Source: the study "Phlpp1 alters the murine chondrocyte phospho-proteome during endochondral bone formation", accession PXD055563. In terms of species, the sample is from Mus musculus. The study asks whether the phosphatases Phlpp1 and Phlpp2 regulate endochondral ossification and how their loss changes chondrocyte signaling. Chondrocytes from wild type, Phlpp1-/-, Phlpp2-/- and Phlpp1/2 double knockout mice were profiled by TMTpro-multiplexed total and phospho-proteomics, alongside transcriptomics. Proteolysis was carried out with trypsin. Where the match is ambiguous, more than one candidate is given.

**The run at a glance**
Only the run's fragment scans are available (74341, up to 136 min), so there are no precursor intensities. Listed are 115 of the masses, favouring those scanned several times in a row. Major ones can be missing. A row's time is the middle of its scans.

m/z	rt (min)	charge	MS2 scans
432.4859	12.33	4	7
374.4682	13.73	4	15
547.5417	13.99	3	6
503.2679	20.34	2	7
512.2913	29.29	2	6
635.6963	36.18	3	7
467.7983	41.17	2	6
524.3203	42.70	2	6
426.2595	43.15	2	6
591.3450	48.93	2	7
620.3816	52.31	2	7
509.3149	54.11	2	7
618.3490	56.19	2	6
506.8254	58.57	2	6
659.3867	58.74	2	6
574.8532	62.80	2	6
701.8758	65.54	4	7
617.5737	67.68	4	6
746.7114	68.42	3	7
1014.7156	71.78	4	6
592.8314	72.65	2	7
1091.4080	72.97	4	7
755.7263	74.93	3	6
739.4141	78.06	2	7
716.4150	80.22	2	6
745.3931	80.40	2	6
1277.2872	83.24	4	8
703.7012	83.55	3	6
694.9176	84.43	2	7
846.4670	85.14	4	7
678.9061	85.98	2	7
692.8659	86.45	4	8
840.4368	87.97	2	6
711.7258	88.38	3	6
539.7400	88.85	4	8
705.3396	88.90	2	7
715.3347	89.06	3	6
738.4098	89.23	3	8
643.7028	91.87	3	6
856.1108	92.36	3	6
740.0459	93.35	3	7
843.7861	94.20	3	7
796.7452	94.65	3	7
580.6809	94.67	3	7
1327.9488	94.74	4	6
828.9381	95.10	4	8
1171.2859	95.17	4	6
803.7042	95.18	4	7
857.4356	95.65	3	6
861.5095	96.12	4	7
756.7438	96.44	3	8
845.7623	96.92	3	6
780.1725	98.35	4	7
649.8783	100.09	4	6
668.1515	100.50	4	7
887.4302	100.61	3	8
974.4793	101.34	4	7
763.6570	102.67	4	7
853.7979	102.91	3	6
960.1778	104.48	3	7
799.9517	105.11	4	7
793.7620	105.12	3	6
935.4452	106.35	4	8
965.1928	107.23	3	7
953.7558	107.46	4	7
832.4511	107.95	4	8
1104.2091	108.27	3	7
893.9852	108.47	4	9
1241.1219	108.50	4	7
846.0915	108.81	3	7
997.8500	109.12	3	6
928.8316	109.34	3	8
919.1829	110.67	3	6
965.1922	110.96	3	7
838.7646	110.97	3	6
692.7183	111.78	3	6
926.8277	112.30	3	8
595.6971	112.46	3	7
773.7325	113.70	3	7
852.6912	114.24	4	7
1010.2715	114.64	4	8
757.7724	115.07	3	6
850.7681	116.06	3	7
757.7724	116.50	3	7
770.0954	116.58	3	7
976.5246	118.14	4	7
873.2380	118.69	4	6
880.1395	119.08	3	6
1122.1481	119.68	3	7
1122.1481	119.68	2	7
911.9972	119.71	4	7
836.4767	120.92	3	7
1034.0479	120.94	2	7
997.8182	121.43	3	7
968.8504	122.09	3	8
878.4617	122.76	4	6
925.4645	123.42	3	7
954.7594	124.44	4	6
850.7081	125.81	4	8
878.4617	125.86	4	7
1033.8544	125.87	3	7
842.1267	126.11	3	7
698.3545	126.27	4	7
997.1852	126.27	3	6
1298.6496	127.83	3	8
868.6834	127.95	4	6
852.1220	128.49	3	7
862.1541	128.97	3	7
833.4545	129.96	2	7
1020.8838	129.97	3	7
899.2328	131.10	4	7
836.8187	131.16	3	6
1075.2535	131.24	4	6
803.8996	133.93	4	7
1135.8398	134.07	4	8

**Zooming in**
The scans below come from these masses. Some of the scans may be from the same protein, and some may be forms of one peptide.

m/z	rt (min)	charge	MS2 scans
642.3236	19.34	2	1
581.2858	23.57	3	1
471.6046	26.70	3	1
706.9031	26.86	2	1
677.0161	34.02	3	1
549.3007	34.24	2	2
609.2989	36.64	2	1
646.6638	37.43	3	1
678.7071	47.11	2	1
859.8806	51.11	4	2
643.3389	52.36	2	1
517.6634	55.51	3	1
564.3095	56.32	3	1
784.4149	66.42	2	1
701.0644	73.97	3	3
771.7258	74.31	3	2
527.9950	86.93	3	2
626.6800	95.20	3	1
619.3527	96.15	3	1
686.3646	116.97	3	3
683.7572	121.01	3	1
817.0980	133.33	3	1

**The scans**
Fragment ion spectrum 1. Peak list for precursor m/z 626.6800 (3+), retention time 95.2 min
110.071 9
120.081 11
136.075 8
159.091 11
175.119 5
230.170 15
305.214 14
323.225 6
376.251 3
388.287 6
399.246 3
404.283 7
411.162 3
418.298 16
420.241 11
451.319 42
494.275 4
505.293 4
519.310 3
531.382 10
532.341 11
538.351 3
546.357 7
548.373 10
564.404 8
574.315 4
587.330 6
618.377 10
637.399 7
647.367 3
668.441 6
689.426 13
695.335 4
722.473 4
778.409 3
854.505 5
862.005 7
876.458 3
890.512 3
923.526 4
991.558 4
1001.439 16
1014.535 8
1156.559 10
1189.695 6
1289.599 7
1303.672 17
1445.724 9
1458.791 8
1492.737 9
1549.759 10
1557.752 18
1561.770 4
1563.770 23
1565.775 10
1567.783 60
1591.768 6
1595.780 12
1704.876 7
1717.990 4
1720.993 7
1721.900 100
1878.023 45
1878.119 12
Possible sequences: {"[+304.2071]-DVQMLQDAISK[+304.2071] with a sodium ion in place of a proton (+21.982 Da); the site is not settled": "low, 40%", "something unlisted": "low, 60%"}
Source protein: Hsp90 co-chaperone Cdc37 (Cdc37, Q61081), if the peptide is right
Ion assignments: 1878.023 precursor; 451.319 y1; 305.214 tag ion; 420.241 b1; 1156.559 b7; 1458.791 y10; 722.473 y4; 494.275 y6^2; 538.351 y2; 778.409 b4; 647.367 b3; 519.310 b2

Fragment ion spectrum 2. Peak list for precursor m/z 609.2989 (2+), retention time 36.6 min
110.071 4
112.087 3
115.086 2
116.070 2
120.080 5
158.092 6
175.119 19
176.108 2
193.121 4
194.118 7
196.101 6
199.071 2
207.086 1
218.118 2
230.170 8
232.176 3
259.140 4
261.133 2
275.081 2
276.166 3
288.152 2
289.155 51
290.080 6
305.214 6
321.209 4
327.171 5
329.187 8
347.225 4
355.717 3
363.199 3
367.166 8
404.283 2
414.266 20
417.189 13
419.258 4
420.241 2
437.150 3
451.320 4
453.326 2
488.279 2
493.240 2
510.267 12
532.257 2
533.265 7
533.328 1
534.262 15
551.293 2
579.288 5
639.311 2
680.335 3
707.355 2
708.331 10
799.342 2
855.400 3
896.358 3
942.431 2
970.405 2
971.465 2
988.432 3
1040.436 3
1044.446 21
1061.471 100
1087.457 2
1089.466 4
Possible sequences: {"[+304.2071]-NFC[+57.0215]ESTR": "very low, 25%", "something unlisted": "moderate, 75%"}
Source protein: Choline transporter-like protein 5 (Slc44a5, Q5RJI2), if the peptide is right
Ion assignments: 175.119 y1; 305.214 tag ion; 158.092 y1-NH3; 120.080 immonium F; 259.140 y2-NH3; 419.258 b1; 112.087 immonium R-NH3; 363.199 y3; 276.166 y2; 855.400 b4; 799.342 y6; 942.431 b5

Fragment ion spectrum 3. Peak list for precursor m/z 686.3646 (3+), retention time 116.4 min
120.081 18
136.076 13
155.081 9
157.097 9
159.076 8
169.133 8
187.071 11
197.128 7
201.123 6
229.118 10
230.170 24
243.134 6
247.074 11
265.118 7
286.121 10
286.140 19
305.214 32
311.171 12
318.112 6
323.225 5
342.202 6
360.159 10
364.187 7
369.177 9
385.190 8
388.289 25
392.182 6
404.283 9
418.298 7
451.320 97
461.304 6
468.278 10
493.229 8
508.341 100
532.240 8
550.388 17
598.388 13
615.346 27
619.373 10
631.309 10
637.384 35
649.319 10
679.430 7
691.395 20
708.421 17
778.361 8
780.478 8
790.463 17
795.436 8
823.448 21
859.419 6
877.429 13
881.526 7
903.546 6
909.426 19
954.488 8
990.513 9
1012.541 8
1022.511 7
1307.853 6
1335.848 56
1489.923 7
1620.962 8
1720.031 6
Possible sequences: {"VGEVTYVELLMDAEGK[+304.2071]": "very high, 99%"}
Source protein: Heterogeneous nuclear ribonucleoprotein M (Hnrnpm, Q9D0E1)
Ion assignments: 508.341 y2; 451.320 y1; 637.384 y3; 305.214 tag ion; 823.448 y5; 691.395 y4-NH3; 286.140 b3; 708.421 y4; 877.429 b8; 136.076 immonium Y; 187.071 internal GE; 247.074 internal MD; 619.373 y3-H2O; 229.118 internal EV; 649.319 b6; 360.159 internal LMD; 631.309 b6-H2O; 990.513 b9; 157.097 b2; 954.488 y6; 159.076 internal GE-CO; 493.229 internal EVTY; 364.187 internal VTY; 265.118 internal TY; 201.123 internal VT; 342.202 internal VEL; 318.112 internal MDA; 392.182 internal YVE; 243.134 internal EL; 859.419 b8-H2O

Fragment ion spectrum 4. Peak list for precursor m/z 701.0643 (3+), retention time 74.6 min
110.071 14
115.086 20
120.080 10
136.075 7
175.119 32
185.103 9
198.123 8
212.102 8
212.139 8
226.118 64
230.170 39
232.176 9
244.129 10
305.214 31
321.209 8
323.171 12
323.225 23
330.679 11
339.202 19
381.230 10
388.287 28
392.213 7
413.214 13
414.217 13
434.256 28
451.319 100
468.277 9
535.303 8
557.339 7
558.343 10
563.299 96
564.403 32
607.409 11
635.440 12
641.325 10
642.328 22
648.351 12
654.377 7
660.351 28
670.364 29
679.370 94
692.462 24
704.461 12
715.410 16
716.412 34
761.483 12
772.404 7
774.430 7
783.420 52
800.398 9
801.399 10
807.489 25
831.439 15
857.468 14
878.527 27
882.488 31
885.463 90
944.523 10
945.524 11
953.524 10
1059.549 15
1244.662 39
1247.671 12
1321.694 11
Possible sequences: {"[+304.2071]-YSVEVAASTGAGPGVK[+304.2071]": "very high, 99%"}
Source protein: Roundabout homolog 1 (Robo1, O89026)
Ion assignments: 451.319 y1; 783.420 b4; 305.214 tag ion; 882.488 b5; 761.483 y5; 704.461 y4; 607.409 y3; 953.524 b6; 468.277 b1; 136.075 immonium Y; 654.377 b3

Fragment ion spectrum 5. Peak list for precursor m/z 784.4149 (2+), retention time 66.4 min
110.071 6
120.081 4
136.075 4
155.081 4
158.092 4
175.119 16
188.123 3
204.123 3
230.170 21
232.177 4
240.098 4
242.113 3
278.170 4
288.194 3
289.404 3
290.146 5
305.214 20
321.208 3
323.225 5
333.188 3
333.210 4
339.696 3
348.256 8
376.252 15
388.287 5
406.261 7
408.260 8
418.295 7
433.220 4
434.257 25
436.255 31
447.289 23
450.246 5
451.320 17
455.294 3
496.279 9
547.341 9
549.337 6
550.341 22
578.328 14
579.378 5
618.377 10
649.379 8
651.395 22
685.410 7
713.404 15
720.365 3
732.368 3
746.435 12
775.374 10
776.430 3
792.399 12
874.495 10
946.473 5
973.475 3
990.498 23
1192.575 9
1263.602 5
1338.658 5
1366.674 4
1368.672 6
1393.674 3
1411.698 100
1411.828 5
Possible sequences: {"[+304.2071]-AAMPTPGSTAGFR": "very high, 99%"}
Source protein: Conserved oligomeric Golgi complex subunit 5 (Cog5, Q8C0L8)
Ion assignments: 447.289 b2; 990.498 y10; 305.214 tag ion; 175.119 y1; 376.252 b1; 578.328 b3; 792.399 y8; 775.374 y8-NH3; 1192.575 y12; 348.256 a1; 450.246 y4; 433.220 y4-NH3; 120.081 immonium F; 158.092 y1-NH3; 973.475 y10-NH3; 242.113 internal PGS; 776.430 b5

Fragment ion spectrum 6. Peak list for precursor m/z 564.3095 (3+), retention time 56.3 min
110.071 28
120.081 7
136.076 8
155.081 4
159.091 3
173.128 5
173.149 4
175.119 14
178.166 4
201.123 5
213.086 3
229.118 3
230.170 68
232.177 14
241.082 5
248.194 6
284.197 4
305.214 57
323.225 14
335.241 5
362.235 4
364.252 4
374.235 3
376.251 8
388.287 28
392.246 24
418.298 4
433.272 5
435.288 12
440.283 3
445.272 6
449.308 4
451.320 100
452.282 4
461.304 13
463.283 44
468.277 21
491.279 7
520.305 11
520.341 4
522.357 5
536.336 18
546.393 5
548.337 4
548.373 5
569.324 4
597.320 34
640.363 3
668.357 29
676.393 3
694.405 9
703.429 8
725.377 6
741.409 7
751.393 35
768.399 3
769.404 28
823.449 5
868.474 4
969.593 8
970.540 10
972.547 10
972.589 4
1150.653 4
Possible sequences: {"[+304.2071]-YEATVEENK[+304.2071]": "very high, 99%"}
Source protein: c-Myc-binding protein (Mycbp, Q9EQS3)
Ion assignments: 451.320 y1; 305.214 tag ion; 751.393 b4-H2O; 597.320 b2; 668.357 b3; 769.404 b4; 468.277 b1; 694.405 y3; 136.076 immonium Y; 741.409 a4; 823.449 y4; 569.324 a2; 548.337 y2-NH3; 868.474 b5; 440.283 a1; 640.363 a3; 676.393 y3-H2O

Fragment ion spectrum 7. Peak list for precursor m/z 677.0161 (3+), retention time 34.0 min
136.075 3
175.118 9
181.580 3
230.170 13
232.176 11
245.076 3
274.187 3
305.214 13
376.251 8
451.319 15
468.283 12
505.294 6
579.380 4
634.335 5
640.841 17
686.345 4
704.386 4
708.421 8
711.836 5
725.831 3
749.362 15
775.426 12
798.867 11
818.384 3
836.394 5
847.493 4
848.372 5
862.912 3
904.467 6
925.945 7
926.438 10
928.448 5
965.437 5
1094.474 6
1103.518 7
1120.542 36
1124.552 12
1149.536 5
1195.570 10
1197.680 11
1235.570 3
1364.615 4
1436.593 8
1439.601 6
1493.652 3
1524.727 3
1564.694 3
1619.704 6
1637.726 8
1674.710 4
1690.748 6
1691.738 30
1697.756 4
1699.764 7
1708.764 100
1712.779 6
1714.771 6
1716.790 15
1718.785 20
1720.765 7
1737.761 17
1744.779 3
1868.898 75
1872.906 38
Possible sequences: {"[+304.2071]-AEEDSEEAREQK[+304.2071]": "very high, 99%"}
Source protein: Hsp90 co-chaperone Cdc37 (Cdc37, Q61081)
Ion assignments: 640.841 y8^2; 451.319 y1; 749.362 b4; 305.214 tag ion; 468.283 y5^2; 708.421 y3; 376.251 b1; 505.294 b2; 1094.474 b7; 965.437 b6; 634.335 b3; 836.394 b5; 579.380 y2; 847.493 y4-NH3; 725.831 b10^2; 818.384 b5-H2O

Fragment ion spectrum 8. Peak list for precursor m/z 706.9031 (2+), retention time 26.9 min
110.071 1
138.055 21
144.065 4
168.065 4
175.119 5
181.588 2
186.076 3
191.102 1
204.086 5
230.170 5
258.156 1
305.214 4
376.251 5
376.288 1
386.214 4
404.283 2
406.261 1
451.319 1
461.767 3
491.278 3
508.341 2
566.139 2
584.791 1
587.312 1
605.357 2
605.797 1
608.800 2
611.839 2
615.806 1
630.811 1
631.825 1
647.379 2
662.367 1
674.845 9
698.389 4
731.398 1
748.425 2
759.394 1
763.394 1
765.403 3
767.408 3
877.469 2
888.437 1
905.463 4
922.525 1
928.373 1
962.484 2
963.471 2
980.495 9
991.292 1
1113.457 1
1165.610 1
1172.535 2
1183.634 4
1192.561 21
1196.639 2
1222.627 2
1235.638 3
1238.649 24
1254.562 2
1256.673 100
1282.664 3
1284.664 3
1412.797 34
Possible sequences: {"[+304.2071]-ADREEGK[+304.2071]": "high, 90%"}
Source protein: Polyglutamine-binding protein 1 (Pqbp1, Q91VJ5)
Ion assignments: 1412.797 precursor; 376.251 b1; 305.214 tag ion; 698.389 precursor-NH3^2; 905.463 b5; 491.278 b2; 461.767 y5^2; 647.379 b3; 962.484 b6; 877.469 a5; 508.341 y2; 451.319 y1; 888.437 b5-NH3; 922.525 y5; 759.394 b4-NH3

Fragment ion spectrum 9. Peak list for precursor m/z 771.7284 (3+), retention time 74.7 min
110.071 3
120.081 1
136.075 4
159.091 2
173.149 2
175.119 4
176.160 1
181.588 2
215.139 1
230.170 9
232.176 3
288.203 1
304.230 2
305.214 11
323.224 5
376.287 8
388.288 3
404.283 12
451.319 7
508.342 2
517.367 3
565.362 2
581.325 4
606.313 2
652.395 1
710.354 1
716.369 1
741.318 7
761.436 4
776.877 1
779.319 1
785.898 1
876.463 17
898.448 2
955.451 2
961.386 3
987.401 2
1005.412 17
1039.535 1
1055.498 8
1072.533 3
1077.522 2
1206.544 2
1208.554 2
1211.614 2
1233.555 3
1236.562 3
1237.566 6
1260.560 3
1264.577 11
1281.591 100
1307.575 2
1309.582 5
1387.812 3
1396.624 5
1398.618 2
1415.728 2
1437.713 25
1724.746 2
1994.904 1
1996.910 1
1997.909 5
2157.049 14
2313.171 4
Possible sequences: no confident match

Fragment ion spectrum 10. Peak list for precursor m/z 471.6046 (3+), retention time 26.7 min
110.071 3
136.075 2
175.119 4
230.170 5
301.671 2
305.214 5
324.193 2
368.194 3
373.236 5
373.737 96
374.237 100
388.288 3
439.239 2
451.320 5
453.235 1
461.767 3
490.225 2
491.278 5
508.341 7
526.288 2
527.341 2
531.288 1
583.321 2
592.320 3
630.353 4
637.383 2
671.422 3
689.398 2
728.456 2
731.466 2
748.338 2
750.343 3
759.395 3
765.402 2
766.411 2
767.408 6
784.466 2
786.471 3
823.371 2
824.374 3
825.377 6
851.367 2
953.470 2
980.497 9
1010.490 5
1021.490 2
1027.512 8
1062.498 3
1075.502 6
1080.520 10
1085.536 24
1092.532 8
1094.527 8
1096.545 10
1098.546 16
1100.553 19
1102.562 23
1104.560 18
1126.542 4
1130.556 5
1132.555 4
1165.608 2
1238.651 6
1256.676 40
Same neutral mass as scan 8, in a different charge state and at about the same time. Recurring here: that scan's b2, y1, y2 and y5^2.
Possible sequences: {"[+304.2071]-ADREEGK[+304.2071]": "high, 90%"}
Source protein: Polyglutamine-binding protein 1 (Pqbp1, Q91VJ5)
Ion assignments: 508.341 y2; 305.214 tag ion; 491.278 b2; 451.320 y1; 630.353 b3-NH3; 461.767 y5^2; 759.395 b4-NH3; 637.383 y3; 324.193 b3^2; 453.235 b5^2

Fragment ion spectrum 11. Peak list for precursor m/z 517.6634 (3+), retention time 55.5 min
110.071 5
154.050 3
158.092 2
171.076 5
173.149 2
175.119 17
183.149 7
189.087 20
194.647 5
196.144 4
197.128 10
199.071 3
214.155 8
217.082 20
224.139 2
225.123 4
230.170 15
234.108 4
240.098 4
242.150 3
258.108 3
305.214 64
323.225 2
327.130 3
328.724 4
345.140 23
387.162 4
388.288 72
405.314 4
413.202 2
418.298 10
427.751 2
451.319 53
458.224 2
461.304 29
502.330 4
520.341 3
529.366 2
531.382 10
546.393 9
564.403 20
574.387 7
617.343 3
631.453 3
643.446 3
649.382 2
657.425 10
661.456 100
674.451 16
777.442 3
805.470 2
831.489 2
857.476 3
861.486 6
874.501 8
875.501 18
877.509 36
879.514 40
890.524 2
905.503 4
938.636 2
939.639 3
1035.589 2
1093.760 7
Possible sequences: {"SEQLK[+304.2071]PLK[+304.2071]": "very high, 99%"}
Source protein: Ephrin type-A receptor 2 (Epha2, Q03145)
Ion assignments: 661.456 y3; 305.214 tag ion; 451.319 y1; 345.140 b3; 189.087 a2; 217.082 b2; 564.403 y2; 674.451 internal QLK[+304.2071]; 546.393 y2-H2O; 1093.760 y4; 327.130 b3-H2O; 199.071 b2-H2O; 643.446 y3-H2O; 890.524 b5; 458.224 b4

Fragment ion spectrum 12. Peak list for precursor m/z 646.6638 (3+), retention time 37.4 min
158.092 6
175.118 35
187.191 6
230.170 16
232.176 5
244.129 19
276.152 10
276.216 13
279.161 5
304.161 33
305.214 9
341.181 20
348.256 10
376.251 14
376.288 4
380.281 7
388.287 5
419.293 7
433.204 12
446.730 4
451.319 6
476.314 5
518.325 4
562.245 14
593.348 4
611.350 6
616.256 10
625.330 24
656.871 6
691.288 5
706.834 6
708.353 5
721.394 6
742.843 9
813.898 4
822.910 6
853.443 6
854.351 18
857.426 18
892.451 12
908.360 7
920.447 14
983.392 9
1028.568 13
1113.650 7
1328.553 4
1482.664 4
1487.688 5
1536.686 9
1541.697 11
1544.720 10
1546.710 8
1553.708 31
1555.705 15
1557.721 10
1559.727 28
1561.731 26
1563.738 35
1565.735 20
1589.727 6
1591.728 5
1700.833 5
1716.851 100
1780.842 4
Possible sequences: {"[+304.2071]-AM[+15.9949]K[+304.2071]EYEEEER": "very high, 99%"}
Source protein: Hsp90 co-chaperone Cdc37 (Cdc37, Q61081)
Ion assignments: 175.118 y1; 304.161 y2; 625.330 precursor-CH4SO^3; 854.351 y6; 562.245 y4; 376.251 b1; 433.204 y3; 348.256 a1; 1544.720 y9-H2O; 305.214 tag ion; 983.392 y7; 158.092 y1-NH3; 708.353 y8^2; 691.288 y5

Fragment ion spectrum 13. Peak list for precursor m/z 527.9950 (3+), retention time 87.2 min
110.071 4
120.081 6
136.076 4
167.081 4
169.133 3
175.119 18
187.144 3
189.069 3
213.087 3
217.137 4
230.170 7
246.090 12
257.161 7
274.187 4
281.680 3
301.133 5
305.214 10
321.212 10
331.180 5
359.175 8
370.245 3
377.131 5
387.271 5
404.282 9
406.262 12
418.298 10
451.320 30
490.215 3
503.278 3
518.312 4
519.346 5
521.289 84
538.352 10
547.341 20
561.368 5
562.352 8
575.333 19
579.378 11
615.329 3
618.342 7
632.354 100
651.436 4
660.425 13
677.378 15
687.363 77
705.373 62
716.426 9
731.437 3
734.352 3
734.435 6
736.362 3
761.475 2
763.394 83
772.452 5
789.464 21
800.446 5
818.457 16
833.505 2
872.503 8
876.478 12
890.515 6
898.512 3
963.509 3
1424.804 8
Possible sequences: {"[+304.2071]-IEIETLQK[+304.2071]": "very high, 99%"}
Source protein: DnaJ homolog subfamily C member 1 (Dnajc1, Q61712)
Ion assignments: 451.320 y1; 789.464 b4; 547.341 b2; 660.425 b3; 579.378 y2; 418.298 b1; 305.214 tag ion; 872.503 b5-H2O; 562.352 y2-NH3; 890.515 b5; 519.346 a2; 561.368 y2-H2O; 281.680 y2-NH3^2; 761.475 a4

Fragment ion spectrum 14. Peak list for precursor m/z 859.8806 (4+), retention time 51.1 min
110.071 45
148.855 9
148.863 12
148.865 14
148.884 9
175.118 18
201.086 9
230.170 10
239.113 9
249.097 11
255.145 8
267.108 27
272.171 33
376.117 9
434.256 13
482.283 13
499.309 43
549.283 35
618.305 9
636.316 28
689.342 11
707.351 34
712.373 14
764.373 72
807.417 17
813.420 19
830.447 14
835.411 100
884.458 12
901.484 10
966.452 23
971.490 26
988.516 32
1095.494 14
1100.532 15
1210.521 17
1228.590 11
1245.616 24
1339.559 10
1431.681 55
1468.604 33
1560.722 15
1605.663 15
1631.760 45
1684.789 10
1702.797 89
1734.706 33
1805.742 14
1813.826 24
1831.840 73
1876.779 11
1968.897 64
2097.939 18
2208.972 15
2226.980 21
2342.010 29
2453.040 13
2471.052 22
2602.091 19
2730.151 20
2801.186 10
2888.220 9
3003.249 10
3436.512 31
Possible sequences: {"[+304.2071]-EDSAGAMEDEEHEAAEGEQESATTEARPR": "very high, 99%"}
Source protein: DnaJ homolog subfamily C member 1 (Dnajc1, Q61712)
Ion assignments: 835.411 b6; 1702.797 y16; 1831.840 y17; 764.373 b5; 1968.897 y18; 1431.681 y13; 110.071 immonium H; 1631.760 y15; 499.309 y4; 549.283 b2; 707.351 b4; 1468.604 b11; 1734.706 b13; 272.171 y2; 988.516 y9; 3436.512 precursor; 2342.010 y21; 636.316 b3; 267.108 internal EH; 971.490 y9-NH3; 1245.616 y11; 1813.826 y17-H2O; 966.452 b7; 2471.052 y22; 2226.980 y20; 2730.151 y25; 813.420 y7-NH3; 2602.091 y23; 2097.939 y19; 175.118 y1; 1210.521 b9; 807.417 a6; 1605.663 b12; 1100.532 y10-NH3; 2208.972 y20-H2O; 1560.722 y14; 1095.494 b8; 1805.742 b14; 830.447 y7; 712.373 y6-NH3; 434.256 b1; 482.283 y4-NH3; 2453.040 y22-H2O; 884.458 y8-NH3; 1228.590 y11-NH3; 249.097 internal EH-H2O; 689.342 b4-H2O; 1876.779 b15; 1339.559 b10; 2801.186 y26; 3003.249 y28; 901.484 y8; 1684.789 y16-H2O; 201.086 internal EA; 2888.220 y27; 239.113 internal EH-CO; 376.117 internal MED; 618.305 b3-H2O; 255.145 y2-NH3

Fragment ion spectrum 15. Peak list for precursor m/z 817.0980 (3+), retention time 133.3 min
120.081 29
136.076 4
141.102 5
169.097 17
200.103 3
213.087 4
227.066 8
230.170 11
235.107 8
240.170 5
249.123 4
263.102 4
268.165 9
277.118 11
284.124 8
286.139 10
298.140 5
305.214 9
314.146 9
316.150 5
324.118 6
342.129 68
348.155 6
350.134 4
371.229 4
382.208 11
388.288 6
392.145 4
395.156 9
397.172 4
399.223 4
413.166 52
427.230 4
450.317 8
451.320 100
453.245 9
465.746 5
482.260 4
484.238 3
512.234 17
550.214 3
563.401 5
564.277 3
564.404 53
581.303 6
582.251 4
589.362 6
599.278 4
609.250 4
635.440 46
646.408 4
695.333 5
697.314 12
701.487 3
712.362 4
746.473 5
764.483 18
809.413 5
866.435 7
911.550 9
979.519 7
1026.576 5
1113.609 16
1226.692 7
Possible sequences: {"[+42.0106]-SDPAVNAQLDGIISDFEALK[+304.2071]": "very high, 99%"}
Source protein: Isoform 3 of Septin-9 (Septin9, Q80UG5-3)
Ion assignments: 451.320 y1; 342.129 b3; 564.404 y2; 413.166 b4; 635.440 y3; 120.081 immonium F; 764.483 y4; 512.234 b5; 169.097 internal PA; 1113.609 y7; 697.314 b7; 277.118 internal FE; 382.208 internal PAVN; 286.139 internal LDG; 453.245 internal PAVNA; 268.165 internal PAV; 911.550 y5; 395.156 b4-H2O; 314.146 internal NAQ; 305.214 tag ion; 284.124 internal DPA; 235.107 internal DF-CO; 227.066 b2-H2O; 1226.692 y8; 581.303 internal PAVNAQ; 348.155 internal FEA; 324.118 b3-H2O; 1026.576 y6; 141.102 internal PA-CO; 746.473 y4-H2O; 298.140 internal ISD-H2O; 316.150 internal ISD; 399.223 internal LDGI; 213.087 internal DP; 263.102 internal DF; 350.134 internal SDF; 427.230 internal NAQL; 609.250 b6-NH3; 249.123 internal FE-CO; 392.145 internal DFE; 371.229 internal GIIS; 200.103 internal AQ; 484.238 a5

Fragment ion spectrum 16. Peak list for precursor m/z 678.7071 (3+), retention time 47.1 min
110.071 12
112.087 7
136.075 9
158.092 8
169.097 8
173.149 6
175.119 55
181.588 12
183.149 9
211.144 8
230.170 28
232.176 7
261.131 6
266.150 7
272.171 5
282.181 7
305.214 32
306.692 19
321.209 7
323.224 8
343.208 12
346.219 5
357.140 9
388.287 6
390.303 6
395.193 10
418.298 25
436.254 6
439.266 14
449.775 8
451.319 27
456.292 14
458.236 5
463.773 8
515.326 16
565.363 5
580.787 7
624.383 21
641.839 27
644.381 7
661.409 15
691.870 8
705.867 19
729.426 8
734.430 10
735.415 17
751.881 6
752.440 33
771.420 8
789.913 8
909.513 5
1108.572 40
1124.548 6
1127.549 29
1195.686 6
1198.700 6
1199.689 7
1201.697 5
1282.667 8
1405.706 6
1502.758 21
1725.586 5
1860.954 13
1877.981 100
Possible sequences: {"[+304.2071]-ARPPAEPGSDQPAPLAR": "high, 90%"}
Source protein: DNA replication factor Cdt1 (Cdt1, Q8R4E9)
Ion assignments: 175.119 y1; 1108.572 y11; 752.440 y7; 305.214 tag ion; 641.839 b10^2; 624.383 y6; 1502.758 y15; 705.867 b11^2; 306.692 b3-NH3^2; 735.415 y7-NH3; 515.326 b2-NH3; 456.292 y4; 439.266 y4-NH3; 395.193 internal PPAE; 357.140 internal PGSD; 463.773 b6^2; 789.913 b13^2; 158.092 y1-NH3; 1282.667 b10; 112.087 immonium R-NH3; 282.181 internal APL; 266.150 internal PPA; 1405.706 y14; 751.881 y15^2; 909.513 b6-NH3

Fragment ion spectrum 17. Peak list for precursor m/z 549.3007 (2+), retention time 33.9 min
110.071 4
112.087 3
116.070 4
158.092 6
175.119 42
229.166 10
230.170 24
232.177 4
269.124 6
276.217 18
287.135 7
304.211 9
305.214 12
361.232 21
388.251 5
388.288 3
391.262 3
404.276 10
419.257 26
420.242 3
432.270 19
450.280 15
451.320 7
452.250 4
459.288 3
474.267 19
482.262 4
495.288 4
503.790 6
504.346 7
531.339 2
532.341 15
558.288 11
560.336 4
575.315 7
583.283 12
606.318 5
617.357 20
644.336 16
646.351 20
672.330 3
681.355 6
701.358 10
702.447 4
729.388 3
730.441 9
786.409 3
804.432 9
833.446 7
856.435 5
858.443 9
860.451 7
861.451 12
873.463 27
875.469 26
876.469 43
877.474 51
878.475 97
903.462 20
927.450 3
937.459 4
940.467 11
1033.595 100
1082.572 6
Possible sequences: {"[+304.2071]-M[+15.9949]ATGLER": "high, 90%"}
Source protein: Heterogeneous nuclear ribonucleoprotein M (Hnrnpm, Q9D0E1)
Ion assignments: 175.119 y1; 646.351 y6; 617.357 b4-CH4SO; 474.267 y4; 305.214 tag ion; 558.288 y5-NH3; 730.441 b5-CH4SO; 575.315 y5; 287.135 y2-NH3; 158.092 y1-NH3; 681.355 b4; 606.318 b3-H2O; 495.288 a2; 452.250 b1; 560.336 b3-CH4SO; 112.087 immonium R-NH3; 459.288 b2-CH4SO

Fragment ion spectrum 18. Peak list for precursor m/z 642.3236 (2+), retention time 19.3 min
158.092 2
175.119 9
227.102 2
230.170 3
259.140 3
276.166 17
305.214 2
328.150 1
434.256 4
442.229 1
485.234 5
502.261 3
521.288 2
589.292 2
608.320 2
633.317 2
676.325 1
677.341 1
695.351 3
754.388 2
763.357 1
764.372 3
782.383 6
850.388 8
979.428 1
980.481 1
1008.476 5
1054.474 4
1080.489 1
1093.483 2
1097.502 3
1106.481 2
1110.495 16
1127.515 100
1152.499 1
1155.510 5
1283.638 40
Possible sequences: {"[+304.2071]-ESSSSPETR": "very high, 99%"}
Source protein: Lethal(3)malignant brain tumor-like protein 3 (L3mbtl3, Q8BLB7)
Ion assignments: 1283.638 precursor; 276.166 y2; 175.119 y1; 850.388 y8; 782.383 b5; 485.234 y4-NH3; 1008.476 b7; 434.256 b1; 502.261 y4; 764.372 b5-H2O; 259.140 y2-NH3; 695.351 b4; 633.317 precursor-H2O^2; 754.388 a5; 158.092 y1-NH3; 305.214 tag ion; 589.292 y5; 608.320 b3; 521.288 b2; 980.481 a7; 763.357 y7; 676.325 y6; 328.150 internal PET; 677.341 b4-H2O

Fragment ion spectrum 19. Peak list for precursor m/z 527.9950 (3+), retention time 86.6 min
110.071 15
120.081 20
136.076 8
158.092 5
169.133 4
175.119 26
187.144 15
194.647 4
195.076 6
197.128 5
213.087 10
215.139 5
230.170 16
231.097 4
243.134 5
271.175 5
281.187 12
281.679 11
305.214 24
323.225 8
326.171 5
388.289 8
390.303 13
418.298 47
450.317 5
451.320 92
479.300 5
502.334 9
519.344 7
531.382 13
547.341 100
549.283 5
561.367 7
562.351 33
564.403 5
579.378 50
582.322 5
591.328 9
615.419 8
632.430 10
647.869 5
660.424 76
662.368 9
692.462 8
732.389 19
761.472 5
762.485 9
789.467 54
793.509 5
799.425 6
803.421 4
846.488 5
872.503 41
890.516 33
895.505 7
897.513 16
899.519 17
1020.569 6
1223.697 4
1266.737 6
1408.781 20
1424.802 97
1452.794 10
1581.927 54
The same precursor as scan 13. The peaks in common include that scan's b1, b2, b3, b4, b5, y1 and y2.
Possible sequences: {"[+304.2071]-IEIETLQK[+304.2071]": "very high, 99%"}
Source protein: DnaJ homolog subfamily C member 1 (Dnajc1, Q61712)
Ion assignments: 547.341 b2; 451.320 y1; 660.424 b3; 789.467 b4; 579.378 y2; 418.298 b1; 872.503 b5-H2O; 562.351 y2-NH3; 890.516 b5; 305.214 tag ion; 187.144 internal TL-CO; 390.303 a1; 281.679 y2-NH3^2; 213.087 internal ET-H2O; 632.430 a3; 692.462 y3; 561.367 y2-H2O; 519.344 a2; 215.139 internal TL; 197.128 internal TL-H2O; 761.472 a4; 243.134 internal EI; 793.509 y4; 231.097 internal ET

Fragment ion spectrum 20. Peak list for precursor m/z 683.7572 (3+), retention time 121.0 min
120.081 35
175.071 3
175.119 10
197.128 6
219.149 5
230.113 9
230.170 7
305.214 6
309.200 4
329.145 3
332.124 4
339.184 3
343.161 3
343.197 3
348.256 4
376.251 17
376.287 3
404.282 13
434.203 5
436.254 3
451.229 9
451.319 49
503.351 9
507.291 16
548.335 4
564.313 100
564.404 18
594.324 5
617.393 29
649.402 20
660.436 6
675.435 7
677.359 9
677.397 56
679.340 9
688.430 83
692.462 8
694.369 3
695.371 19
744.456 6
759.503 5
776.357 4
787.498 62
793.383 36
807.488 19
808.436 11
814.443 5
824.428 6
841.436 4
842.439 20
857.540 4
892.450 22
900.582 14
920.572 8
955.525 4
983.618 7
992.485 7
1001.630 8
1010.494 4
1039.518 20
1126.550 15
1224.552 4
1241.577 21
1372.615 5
Possible sequences: {"[+304.2071]-VVNAVLTQIDQIK[+304.2071]": "very high, 99%"}
Source protein: Pachytene checkpoint protein 2 homolog (Trip13, Q3UA06)
Ion assignments: 688.430 b4; 787.498 b5; 451.319 y1; 617.393 b3; 807.488 y4; 564.404 y2; 900.582 b6; 404.282 b1; 503.351 b2; 1001.630 b7; 692.462 y3; 920.572 y5; 675.435 y3-NH3; 983.618 b7-H2O; 660.436 a4; 305.214 tag ion; 759.503 a5; 343.197 internal LTQ; 376.287 a1

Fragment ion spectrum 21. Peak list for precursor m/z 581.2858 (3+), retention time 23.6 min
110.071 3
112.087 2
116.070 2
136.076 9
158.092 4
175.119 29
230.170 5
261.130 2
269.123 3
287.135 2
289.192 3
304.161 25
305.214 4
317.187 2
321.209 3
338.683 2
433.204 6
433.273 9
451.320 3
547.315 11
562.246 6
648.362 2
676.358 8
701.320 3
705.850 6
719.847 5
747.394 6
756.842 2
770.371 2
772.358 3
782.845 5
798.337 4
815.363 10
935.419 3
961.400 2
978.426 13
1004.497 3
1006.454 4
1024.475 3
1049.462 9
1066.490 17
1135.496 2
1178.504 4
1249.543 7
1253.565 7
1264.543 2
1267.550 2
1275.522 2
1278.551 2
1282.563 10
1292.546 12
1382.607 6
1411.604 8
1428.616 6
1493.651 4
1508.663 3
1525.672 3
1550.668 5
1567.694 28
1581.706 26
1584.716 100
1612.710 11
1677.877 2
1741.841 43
Possible sequences: {"[+304.2071]-QNEAYNREEER": "very high, 99%"}
Source protein: Receptor-interacting serine/threonine-protein kinase 1 (Ripk1, Q60855)
Ion assignments: 1741.841 precursor; 175.119 y1; 304.161 y2; 1066.490 y8; 978.426 y7-NH3; 1292.546 y10-NH3; 547.315 b2; 815.363 y6-NH3; 1049.462 y8-NH3; 136.076 immonium Y; 433.273 b1; 676.358 b3; 747.394 b4; 433.204 y3; 562.246 y4; 719.847 b9^2; 305.214 tag ion; 1178.504 y9-NH3; 158.092 y1-NH3; 701.320 y5-NH3; 112.087 immonium R-NH3; 287.135 y2-NH3; 648.362 a3

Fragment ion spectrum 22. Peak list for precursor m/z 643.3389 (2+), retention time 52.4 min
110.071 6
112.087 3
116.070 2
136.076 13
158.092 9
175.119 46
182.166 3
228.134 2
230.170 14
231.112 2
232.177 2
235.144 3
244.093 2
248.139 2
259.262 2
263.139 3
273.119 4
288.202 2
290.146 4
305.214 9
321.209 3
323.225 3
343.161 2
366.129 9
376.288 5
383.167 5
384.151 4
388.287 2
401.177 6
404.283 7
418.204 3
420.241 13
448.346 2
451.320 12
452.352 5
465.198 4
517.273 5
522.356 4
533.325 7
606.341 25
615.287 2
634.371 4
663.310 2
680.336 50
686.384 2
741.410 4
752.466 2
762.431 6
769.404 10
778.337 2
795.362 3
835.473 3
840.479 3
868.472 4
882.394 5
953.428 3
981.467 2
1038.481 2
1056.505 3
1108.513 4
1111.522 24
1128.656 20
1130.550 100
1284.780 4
Possible sequences: {"[+304.2071]-VSDYVQDR": "very high, 99%"}
Source protein: tRNA (guanine-N(7)-)-methyltransferase (Mettl1, Q9Z120)
Ion assignments: 680.336 y5; 175.119 y1; 606.341 b3; 136.076 immonium Y; 769.404 b4; 366.129 internal SDY; 305.214 tag ion; 158.092 y1-NH3; 404.283 b1; 401.177 y3-NH3; 376.288 a1; 882.394 y7; 517.273 y4; 273.119 y2-NH3; 465.198 internal SDYV; 868.472 b5; 290.146 y2; 741.410 a4; 840.479 a5; 418.204 y3; 795.362 y6; 112.087 immonium R-NH3; 778.337 y6-NH3; 663.310 y5-NH3; 343.161 internal VQD

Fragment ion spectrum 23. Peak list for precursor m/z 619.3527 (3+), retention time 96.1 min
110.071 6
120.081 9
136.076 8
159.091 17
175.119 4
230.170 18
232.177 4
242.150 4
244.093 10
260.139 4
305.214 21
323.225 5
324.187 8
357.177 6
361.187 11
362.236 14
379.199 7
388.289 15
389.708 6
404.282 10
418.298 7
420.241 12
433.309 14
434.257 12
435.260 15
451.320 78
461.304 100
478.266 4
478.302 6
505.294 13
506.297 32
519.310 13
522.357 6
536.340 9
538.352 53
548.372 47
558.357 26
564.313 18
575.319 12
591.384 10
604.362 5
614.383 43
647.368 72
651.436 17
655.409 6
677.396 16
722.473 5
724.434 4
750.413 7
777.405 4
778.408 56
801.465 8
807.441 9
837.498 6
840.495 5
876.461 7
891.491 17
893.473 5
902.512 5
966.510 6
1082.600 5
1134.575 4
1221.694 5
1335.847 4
Possible sequences: {"[+304.2071]-DVQMLQDAISK[+304.2071]": "very high, 99%"}
Source protein: Hsp90 co-chaperone Cdc37 (Cdc37, Q61081)
Ion assignments: 451.320 y1; 647.368 b3; 778.408 b4; 538.352 y2; 305.214 tag ion; 891.491 b5; 651.436 y3; 433.309 y1-H2O; 519.310 b2; 420.241 b1; 750.413 a4; 837.498 y5; 357.177 internal LQD; 722.473 y4; 1134.575 b7

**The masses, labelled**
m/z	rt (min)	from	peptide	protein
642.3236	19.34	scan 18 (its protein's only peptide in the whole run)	[+304.2071]-ESSSSPETR	L3mbtl3 (rests on one peptide)
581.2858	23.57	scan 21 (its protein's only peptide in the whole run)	[+304.2071]-QNEAYNREEER	Ripk1 (rests on one peptide)
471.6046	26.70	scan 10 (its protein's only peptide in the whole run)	[+304.2071]-ADREEGK[+304.2071]	Pqbp1 (rests on one peptide)
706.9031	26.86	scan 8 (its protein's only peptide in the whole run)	[+304.2071]-ADREEGK[+304.2071]	Pqbp1 (rests on one peptide)
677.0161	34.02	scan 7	[+304.2071]-AEEDSEEAREQK[+304.2071]	Cdc37
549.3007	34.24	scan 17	[+304.2071]-M[+15.9949]ATGLER	Hnrnpm
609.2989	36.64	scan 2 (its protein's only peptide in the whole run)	[+304.2071]-NFC[+57.0215]ESTR (only a guess)	Slc44a5, if the peptide is right (rests on one peptide)
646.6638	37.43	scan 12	[+304.2071]-AM[+15.9949]K[+304.2071]EYEEEER	Cdc37
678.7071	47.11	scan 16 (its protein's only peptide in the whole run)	[+304.2071]-ARPPAEPGSDQPAPLAR	Cdt1 (rests on one peptide)
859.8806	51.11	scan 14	[+304.2071]-EDSAGAMEDEEHEAAEGEQESATTEARPR	Dnajc1
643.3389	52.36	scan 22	[+304.2071]-VSDYVQDR	Mettl1
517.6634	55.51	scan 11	SEQLK[+304.2071]PLK[+304.2071]	Epha2
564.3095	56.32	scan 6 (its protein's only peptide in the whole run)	[+304.2071]-YEATVEENK[+304.2071]	Mycbp (rests on one peptide)
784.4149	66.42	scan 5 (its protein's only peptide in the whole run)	[+304.2071]-AAMPTPGSTAGFR	Cog5 (rests on one peptide)
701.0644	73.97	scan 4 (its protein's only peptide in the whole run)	[+304.2071]-YSVEVAASTGAGPGVK[+304.2071]	Robo1 (rests on one peptide)
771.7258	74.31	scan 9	unlabelled	-
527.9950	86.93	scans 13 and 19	[+304.2071]-IEIETLQK[+304.2071]	Dnajc1
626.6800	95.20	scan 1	[+304.2071]-DVQMLQDAISK[+304.2071] with a sodium ion in place of a proton (+21.982 Da) (unlocalised) (only a guess)	Cdc37, if the peptide is right
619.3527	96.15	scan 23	[+304.2071]-DVQMLQDAISK[+304.2071]	Cdc37
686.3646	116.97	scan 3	VGEVTYVELLMDAEGK[+304.2071]	Hnrnpm
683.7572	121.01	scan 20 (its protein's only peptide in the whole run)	[+304.2071]-VVNAVLTQIDQIK[+304.2071]	Trip13 (rests on one peptide)
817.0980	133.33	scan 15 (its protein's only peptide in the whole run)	[+42.0106]-SDPAVNAQLDGIISDFEALK[+304.2071]	Septin9 (rests on one peptide)

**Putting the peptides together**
- Scans 3 and 17: 2 peptides of Heterogeneous nuclear ribonucleoprotein M (Hnrnpm, Q9D0E1). These scans cover residues 94-109 and 550-556 of its 729 residues.
- Scans 7, 12 and 23: 3 peptides of Hsp90 co-chaperone Cdc37 (Cdc37, Q61081). These scans cover residues 137-148, 275-284 and 314-324 of its 379 residues. Scan 1 may belong here too.
- Scans 13, 14 and 19: 2 peptides of DnaJ homolog subfamily C member 1 (Dnajc1, Q61712). These scans cover residues 263-270 and 413-441 of its 552 residues.